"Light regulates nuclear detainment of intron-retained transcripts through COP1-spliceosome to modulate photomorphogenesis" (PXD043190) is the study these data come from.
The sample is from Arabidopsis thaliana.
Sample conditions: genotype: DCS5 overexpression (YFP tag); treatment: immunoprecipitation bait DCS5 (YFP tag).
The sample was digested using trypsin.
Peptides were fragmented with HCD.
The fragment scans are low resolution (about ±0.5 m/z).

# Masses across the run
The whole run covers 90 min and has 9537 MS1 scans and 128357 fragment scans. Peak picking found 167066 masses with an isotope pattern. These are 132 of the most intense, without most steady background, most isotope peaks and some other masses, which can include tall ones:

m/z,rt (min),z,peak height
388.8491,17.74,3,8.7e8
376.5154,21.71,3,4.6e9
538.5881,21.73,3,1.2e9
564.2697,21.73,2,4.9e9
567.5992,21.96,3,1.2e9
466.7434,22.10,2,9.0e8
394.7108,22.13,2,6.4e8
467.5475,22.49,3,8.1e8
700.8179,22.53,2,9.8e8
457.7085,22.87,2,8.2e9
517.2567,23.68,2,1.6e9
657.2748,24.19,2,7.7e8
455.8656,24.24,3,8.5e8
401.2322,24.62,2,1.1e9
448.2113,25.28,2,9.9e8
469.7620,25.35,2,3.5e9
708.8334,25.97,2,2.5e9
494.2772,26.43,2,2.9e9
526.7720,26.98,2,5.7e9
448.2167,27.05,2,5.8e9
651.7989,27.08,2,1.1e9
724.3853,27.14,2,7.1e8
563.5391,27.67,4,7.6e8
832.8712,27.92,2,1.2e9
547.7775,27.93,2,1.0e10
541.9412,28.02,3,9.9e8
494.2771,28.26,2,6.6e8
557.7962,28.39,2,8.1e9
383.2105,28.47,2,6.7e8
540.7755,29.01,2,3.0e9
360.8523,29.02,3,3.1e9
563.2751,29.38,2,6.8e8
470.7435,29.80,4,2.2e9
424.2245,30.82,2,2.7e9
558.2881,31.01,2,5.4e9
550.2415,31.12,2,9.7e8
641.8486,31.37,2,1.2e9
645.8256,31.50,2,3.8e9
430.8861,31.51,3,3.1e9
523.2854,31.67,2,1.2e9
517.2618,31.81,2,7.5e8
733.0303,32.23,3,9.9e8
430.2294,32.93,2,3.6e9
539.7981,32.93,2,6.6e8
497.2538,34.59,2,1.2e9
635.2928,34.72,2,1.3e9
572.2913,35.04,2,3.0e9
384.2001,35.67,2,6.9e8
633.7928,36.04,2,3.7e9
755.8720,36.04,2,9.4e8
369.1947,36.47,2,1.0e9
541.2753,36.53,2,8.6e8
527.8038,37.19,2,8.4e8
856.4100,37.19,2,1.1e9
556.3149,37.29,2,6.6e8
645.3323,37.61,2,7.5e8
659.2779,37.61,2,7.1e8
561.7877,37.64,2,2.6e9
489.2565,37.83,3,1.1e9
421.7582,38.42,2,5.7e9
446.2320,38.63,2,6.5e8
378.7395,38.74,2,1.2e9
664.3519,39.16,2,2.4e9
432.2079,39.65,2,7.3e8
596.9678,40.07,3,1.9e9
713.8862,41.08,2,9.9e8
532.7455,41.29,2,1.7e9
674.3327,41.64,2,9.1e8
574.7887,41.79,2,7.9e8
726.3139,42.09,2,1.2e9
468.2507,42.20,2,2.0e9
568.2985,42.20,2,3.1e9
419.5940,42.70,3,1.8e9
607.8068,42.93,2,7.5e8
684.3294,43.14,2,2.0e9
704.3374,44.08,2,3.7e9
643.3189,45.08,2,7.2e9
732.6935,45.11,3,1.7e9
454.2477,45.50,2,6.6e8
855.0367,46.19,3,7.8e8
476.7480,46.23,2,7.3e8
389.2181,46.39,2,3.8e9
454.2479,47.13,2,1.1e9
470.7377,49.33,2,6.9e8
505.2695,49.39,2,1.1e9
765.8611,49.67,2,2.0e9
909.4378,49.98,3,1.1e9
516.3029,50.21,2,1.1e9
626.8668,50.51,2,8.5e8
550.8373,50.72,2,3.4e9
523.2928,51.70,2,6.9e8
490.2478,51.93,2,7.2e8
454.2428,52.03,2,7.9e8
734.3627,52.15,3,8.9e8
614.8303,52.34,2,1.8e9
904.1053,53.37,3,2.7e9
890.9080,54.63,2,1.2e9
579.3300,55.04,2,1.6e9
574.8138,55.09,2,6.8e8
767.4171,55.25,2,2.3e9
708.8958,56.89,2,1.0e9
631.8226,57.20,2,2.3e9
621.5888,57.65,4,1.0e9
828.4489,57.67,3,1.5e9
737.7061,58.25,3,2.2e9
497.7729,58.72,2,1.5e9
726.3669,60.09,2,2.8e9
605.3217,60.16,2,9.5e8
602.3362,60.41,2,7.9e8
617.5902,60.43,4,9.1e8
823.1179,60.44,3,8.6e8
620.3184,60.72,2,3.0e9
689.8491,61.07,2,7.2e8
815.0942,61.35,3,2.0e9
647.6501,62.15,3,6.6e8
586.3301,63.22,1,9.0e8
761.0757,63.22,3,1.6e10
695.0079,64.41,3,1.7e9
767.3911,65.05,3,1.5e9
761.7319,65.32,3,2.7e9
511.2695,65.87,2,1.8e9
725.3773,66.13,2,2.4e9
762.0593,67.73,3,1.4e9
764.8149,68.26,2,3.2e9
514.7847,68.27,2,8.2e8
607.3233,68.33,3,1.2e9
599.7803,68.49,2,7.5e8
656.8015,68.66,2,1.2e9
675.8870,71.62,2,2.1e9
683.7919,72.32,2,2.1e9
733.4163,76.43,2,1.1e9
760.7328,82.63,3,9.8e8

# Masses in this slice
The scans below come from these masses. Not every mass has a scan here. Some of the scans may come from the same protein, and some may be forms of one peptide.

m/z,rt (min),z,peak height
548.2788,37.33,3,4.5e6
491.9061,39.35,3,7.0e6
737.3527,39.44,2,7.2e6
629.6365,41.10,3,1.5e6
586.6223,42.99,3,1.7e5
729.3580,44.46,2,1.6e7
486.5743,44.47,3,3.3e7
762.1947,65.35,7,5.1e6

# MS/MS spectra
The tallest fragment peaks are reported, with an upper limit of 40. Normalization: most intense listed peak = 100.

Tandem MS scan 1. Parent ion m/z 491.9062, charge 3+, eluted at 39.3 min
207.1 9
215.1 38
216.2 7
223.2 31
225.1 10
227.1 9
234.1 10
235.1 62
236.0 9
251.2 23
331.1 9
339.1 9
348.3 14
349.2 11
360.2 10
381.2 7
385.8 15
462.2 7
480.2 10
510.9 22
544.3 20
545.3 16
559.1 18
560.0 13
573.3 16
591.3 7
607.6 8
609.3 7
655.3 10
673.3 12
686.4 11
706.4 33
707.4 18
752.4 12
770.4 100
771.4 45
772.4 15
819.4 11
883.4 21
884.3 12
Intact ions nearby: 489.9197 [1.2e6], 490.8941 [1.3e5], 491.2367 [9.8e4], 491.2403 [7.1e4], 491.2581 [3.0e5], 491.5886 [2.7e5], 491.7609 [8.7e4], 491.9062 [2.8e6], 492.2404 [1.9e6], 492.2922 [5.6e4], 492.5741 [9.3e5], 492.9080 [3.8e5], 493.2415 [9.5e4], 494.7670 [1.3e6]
Peaks accounted for:
234.1,y2 +SK
381.2,y3 +M(+15.99)
544.3,y4 +Y
673.3,y5 +E
770.4,y6 +P
385.8,y6++
883.4,y7 +I
510.9,y8++ +H
559.1,y9++ +P
591.3,b5
225.1,b2-H2O
339.1,b3-H2O
573.3,b5-H2O
686.4,b6-H2O
215.1,a2
655.3,y5-H2O or b11-H2O++
771.4,y6 13C
884.3,y7 13C
Best match: EINPHIPEYM(+15.99)SK
Estimated confidence: 99%

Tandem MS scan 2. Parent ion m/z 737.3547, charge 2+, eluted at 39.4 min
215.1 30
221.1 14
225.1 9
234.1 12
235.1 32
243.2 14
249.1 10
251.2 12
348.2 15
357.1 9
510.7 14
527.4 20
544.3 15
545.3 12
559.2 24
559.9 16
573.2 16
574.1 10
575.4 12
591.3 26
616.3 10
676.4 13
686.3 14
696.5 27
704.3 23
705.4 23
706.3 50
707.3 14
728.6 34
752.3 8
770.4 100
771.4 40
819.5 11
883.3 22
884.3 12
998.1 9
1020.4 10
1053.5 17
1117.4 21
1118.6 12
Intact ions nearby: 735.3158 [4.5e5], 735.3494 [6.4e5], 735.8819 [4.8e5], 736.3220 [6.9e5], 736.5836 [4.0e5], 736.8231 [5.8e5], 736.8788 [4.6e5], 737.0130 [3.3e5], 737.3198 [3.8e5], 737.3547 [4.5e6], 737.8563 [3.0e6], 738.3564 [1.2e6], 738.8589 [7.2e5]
Same neutral mass as scan 1, at another charge and at about the same time. Recurring here: that scan's b5, y2, y4, y6, y7, y8++ and y9++.
Peaks accounted for:
234.1,y2 +SK
544.3,y4 +YM(+15.99)
770.4,y6 +PE
883.3,y7 +I
1020.4,y8 +H
510.7,y8++
1117.4,y9 +P
559.2,y9++
616.3,y10++ +N
243.2,b2 +EI
357.1,b3 +N
591.3,b5 +PH
704.3,b6 +I
225.1,b2-H2O
573.2,b5-H2O
686.3,b6-H2O
215.1,a2
676.4,a6
728.6,p-H2O++
771.4,y6 13C
884.3,y7 13C
1118.6,y9 13C
Best match: EINPHIPEYM(+15.99)SK
Estimated confidence: 99%

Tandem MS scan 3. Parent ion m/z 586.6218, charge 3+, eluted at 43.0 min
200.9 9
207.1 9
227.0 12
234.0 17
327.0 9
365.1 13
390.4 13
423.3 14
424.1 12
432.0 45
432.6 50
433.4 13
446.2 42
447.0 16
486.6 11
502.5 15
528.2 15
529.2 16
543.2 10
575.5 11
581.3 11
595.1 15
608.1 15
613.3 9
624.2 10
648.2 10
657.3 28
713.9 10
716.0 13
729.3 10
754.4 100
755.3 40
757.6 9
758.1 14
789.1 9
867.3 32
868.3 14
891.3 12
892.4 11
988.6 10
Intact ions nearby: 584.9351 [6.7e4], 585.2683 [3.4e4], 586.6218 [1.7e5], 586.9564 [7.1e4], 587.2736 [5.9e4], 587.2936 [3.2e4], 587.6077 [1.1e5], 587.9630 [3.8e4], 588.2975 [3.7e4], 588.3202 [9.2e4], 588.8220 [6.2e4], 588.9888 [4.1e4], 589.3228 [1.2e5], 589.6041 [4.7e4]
Peaks accounted for:
234.0,y2 +SK
365.1,y3 +M
528.2,y4 +Y
867.3,y7 +IPE
608.1,y10++ +NPH
729.3,y12++ +EI
543.2,b5
891.3,b8 +NPH
446.2,b8++
657.3,y5 or b6
754.4,y6 or b7
868.3,y7 13C
Best match: DGKEINPHIPEYMSK
Estimated confidence: 99%

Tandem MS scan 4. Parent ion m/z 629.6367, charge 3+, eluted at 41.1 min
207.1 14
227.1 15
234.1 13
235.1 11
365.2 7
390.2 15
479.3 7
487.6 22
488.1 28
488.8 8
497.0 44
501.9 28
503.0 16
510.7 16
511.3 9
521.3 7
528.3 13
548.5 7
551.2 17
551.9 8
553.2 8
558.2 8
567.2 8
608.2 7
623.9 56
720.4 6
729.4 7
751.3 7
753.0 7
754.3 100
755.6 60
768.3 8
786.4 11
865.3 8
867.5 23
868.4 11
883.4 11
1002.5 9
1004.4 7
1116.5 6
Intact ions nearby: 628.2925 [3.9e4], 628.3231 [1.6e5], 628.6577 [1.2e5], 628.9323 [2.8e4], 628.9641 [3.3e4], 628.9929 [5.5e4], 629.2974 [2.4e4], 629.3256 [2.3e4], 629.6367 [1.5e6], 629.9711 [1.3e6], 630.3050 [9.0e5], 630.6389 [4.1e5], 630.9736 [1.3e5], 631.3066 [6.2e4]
Compared with scan 3, the neutral mass is about 129.04 Da heavier. The peaks in common include that scan's y2, y3, y4, y7, y10++ and y12++. Moved by the same mass, divided by the ion's charge: that scan's b8++ to 510.7 (b9++ here).
Peaks accounted for:
234.1,y2 +SK
365.2,y3 +M
528.3,y4 +Y
754.3,y6 +PE
867.5,y7 +I
1004.4,y8 +H
551.2,y9++ +P
608.2,y10++ +N
729.4,y12++ +EI
548.5,y14+++ +GK
786.4,b7
883.4,b8 +P
510.7,b9++ +H
567.2,b10++ +I
720.4,y12-H2O++
227.1,b2-H2O
768.3,b7-H2O
865.3,b8-H2O
1002.5,b9-H2O
501.9,b9-H2O++
1116.5,b10-NH3
558.2,b10-H2O++
753.0,b13-H2O++
623.9,p-H2O+++
868.4,y7 13C
Best match: EDGKEINPHIPEYMSK
Estimated confidence: 99%

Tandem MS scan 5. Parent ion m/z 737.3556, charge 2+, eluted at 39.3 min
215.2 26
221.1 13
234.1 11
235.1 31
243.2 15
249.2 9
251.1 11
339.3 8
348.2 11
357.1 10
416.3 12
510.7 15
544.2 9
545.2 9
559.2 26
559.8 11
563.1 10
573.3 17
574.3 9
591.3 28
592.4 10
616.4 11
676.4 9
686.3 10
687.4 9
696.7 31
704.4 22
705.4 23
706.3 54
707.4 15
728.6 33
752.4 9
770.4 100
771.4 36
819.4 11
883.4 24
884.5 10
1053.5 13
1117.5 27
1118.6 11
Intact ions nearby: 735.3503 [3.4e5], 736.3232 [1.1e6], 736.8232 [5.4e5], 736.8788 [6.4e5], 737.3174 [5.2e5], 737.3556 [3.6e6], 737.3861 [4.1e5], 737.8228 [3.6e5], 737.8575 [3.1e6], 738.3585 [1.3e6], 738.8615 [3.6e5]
Same neutral mass as scan 1, in a different charge state and at about the same time. Recurring here: scan 1's b5, y2, y4, y6, y7, y8++ and y9++.
Peaks accounted for:
234.1,y2 +SK
544.2,y4 +YM(+15.99)
770.4,y6 +PE
883.4,y7 +I
510.7,y8++ +H
1117.5,y9 +P
559.2,y9++
616.4,y10++ +N
243.2,b2 +EI
357.1,b3 +N
591.3,b5 +PH
704.4,b6 +I
752.4,y6-H2O
339.3,b3-H2O
573.3,b5-H2O
686.3,b6-H2O
215.2,a2
676.4,a6
728.6,p-H2O++
592.4,b5 13C
771.4,y6 13C
884.5,y7 13C
1118.6,y9 13C
Best match: EINPHIPEYM(+15.99)SK
Estimated confidence: 99%

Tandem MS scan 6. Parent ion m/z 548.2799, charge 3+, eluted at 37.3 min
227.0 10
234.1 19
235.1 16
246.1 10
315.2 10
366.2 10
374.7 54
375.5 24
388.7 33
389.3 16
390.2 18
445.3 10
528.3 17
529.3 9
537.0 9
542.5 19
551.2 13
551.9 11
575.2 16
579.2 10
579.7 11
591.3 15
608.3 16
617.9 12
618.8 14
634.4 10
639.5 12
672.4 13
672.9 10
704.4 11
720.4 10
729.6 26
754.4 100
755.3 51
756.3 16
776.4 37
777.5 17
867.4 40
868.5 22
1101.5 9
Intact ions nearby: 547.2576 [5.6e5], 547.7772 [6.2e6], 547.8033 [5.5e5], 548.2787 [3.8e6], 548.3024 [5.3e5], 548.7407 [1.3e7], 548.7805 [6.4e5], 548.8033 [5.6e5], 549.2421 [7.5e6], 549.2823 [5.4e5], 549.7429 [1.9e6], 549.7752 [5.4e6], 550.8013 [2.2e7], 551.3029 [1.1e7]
Relative to scan 3, the neutral mass is about 115.03 Da lighter. Shared peaks include scan 3's y2, y4, y7, y10++ and y12++. Shifted by that mass, divided by the ion's charge: that scan's b8 to 776.4 (b7 here), b8++ to 388.7 (b7++ here).
Peaks accounted for:
234.1,y2 +SK
528.3,y4 +YM
754.4,y6 +PE
867.4,y7 +I
1101.5,y9 +PH
551.2,y9++
608.3,y10++ +N
729.6,y12++ +EI
315.2,b3 +GKE
776.4,b7
388.7,b7++
445.3,b8++ +I
720.4,y12-H2O++
755.3,y6 13C
777.5,b7 13C
868.5,y7 13C
Best match: GKEINPHIPEYMSK
Estimated confidence: 99%

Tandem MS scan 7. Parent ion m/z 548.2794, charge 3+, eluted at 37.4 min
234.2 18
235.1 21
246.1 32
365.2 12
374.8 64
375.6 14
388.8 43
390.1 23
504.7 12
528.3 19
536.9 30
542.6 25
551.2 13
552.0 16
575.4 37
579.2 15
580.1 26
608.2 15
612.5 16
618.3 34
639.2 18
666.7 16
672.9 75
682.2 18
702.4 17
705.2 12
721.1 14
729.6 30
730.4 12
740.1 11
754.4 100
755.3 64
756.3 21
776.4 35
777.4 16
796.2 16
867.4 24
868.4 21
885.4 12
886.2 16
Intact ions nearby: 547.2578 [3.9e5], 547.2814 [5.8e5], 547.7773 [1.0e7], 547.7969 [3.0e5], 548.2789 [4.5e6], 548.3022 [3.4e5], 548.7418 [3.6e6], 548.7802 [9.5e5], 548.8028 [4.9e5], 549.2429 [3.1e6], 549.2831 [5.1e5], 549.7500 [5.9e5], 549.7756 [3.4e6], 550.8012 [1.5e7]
Same precursor as scan 6 and at about the same time. Shared peaks include scan 6's b7++, y2, y4, y6, y7, y9++, y10++ and y12++.
Peaks accounted for:
234.2,y2 +SK
365.2,y3 +M
528.3,y4 +Y
754.4,y6 +PE
867.4,y7 +I
551.2,y9++ +PH
608.2,y10++ +N
729.6,y12++ +EI
776.4,b7
388.8,b7++
777.4,b7 13C
Best match: GKEINPHIPEYMSK
Estimated confidence: 99%

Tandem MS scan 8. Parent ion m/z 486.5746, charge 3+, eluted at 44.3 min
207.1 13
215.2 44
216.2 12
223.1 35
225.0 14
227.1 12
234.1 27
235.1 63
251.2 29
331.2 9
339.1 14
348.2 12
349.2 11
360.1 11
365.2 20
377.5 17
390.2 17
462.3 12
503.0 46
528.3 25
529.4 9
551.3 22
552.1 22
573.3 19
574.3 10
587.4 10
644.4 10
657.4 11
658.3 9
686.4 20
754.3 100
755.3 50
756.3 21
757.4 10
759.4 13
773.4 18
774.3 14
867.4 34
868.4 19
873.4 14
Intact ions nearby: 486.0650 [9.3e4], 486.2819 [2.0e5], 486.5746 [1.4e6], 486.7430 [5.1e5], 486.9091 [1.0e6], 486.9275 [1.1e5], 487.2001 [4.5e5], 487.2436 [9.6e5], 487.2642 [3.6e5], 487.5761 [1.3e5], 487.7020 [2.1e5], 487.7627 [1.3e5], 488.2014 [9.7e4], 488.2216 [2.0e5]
Against scan 2, the neutral mass is about 15.99 Da lighter. Recurring here: scan 2's y2. Shifted by that mass, divided by the ion's charge: scan 2's y4 to 528.3, y6 to 754.3, y7 to 867.4, y8++ to 503.0, y9++ to 551.3.
Peaks accounted for:
234.1,y2 +SK
365.2,y3 +M
528.3,y4 +Y
657.4,y5 +E
754.3,y6 +P
377.5,y6++
867.4,y7 +I
503.0,y8++ +H
551.3,y9++ +P
225.0,b2-H2O
339.1,b3-H2O
573.3,b5-H2O
215.2,a2
529.4,y4 13C
755.3,y6 13C
868.4,y7 13C
Best match: EINPHIPEYMSK
Estimated confidence: 99%

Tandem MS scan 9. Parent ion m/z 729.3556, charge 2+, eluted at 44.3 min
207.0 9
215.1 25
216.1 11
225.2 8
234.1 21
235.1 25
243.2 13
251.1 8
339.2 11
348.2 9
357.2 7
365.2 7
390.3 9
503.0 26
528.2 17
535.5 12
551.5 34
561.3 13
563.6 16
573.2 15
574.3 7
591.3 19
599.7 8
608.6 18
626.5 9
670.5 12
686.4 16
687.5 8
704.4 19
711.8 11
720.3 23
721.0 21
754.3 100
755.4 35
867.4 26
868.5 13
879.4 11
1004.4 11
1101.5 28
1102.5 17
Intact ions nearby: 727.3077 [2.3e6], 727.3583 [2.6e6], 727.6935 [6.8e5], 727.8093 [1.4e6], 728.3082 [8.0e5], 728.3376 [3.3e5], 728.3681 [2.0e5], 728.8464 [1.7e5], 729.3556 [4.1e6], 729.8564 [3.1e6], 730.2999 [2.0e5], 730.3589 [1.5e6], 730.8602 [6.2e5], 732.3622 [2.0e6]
The same neutral mass as scan 8, at another charge and at about the same time. Recurring here: scan 8's y2, y3, y4, y6, y7, y8++ and y9++.
Peaks accounted for:
234.1,y2 +SK
365.2,y3 +M
528.2,y4 +Y
754.3,y6 +PE
867.4,y7 +I
1004.4,y8 +H
503.0,y8++
1101.5,y9 +P
551.5,y9++
243.2,b2 +EI
357.2,b3 +N
591.3,b5 +PH
704.4,b6 +I
225.2,b2-H2O
339.2,b3-H2O
573.2,b5-H2O
686.4,b6-H2O
215.1,a2
720.3,p-H2O++
687.5,b6-H2O 13C
755.4,y6 13C
868.5,y7 13C
1102.5,y9 13C
Best match: EINPHIPEYMSK
Estimated confidence: 99%

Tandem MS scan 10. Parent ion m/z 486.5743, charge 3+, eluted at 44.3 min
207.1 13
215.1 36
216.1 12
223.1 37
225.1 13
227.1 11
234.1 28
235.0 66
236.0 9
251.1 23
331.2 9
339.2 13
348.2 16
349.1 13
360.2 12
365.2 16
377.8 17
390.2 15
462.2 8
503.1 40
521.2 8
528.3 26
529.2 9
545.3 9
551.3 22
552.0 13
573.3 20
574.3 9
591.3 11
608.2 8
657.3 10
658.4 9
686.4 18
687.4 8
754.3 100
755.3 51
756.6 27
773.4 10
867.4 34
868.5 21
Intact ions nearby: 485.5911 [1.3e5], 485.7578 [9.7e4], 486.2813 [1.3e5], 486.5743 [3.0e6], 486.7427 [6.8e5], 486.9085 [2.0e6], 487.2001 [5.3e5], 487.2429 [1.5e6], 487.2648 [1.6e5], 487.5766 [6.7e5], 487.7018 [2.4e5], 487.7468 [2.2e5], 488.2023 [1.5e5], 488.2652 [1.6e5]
Same precursor as scan 8 and at about the same time. The peaks in common include scan 8's y3, y4, y5, y6, y6++, y7, y8++ and y9++.
Peaks accounted for:
234.1,y2 +SK
365.2,y3 +M
528.3,y4 +Y
657.3,y5 +E
754.3,y6 +P
377.8,y6++
867.4,y7 +I
503.1,y8++ +H
551.3,y9++ +P
608.2,y10++ +N
591.3,b5
348.2,y3-NH3
225.1,b2-H2O
339.2,b3-H2O
573.3,b5-H2O
686.4,b6-H2O
215.1,a2
529.2,y4 13C
574.3,b5-H2O 13C
687.4,b6-H2O 13C
755.3,y6 13C
868.5,y7 13C
Best match: EINPHIPEYMSK
Estimated confidence: 99%

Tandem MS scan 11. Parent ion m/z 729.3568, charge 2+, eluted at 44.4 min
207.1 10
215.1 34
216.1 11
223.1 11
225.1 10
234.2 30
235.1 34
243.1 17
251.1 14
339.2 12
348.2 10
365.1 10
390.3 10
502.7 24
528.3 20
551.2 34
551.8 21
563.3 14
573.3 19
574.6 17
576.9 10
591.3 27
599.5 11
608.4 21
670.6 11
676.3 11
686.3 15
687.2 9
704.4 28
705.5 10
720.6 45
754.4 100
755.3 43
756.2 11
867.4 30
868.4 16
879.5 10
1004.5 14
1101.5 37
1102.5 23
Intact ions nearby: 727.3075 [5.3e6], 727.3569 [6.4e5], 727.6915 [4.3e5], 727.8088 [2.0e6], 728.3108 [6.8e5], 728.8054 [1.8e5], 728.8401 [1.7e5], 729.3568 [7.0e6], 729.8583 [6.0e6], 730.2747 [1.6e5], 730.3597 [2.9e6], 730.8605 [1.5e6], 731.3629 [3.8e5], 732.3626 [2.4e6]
The same neutral mass as scan 10, at another charge and at about the same time. Recurring here: scan 10's y2, y3, y4, y6, y7, y8++, y9++ and y10++.
Peaks accounted for:
234.2,y2 +SK
365.1,y3 +M
528.3,y4 +Y
754.4,y6 +PE
867.4,y7 +I
1004.5,y8 +H
502.7,y8++
1101.5,y9 +P
551.2,y9++
608.4,y10++ +N
243.1,b2 +EI
591.3,b5 +NPH
704.4,b6 +I
348.2,y3-NH3
225.1,b2-H2O
339.2,b3-H2O
573.3,b5-H2O
686.3,b6-H2O
215.1,a2
563.3,a5
720.6,p-H2O++
705.5,b6 13C
755.3,y6 13C
868.4,y7 13C
1102.5,y9 13C
Best match: EINPHIPEYMSK
Estimated confidence: 99%

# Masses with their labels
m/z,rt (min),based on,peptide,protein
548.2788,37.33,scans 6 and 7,GKEINPHIPEYMSK,SMP2
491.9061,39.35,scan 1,EINPHIPEYM(+15.99)SK,SMP2
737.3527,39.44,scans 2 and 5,EINPHIPEYM(+15.99)SK,SMP2
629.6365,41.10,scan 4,EDGKEINPHIPEYMSK,SMP2
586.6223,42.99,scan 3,DGKEINPHIPEYMSK,SMP2
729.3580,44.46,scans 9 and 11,EINPHIPEYMSK,SMP2
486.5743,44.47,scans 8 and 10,EINPHIPEYMSK,SMP2
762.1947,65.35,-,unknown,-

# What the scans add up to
- Scans 1, 2, 3, 4, 5, 6, 7, 8, 9, 10 and 11: 4 peptides of Pre-mRNA-splicing factor SLU7-B (SMP2, O23174). These scans cover residues 35-50 of its 536 residues.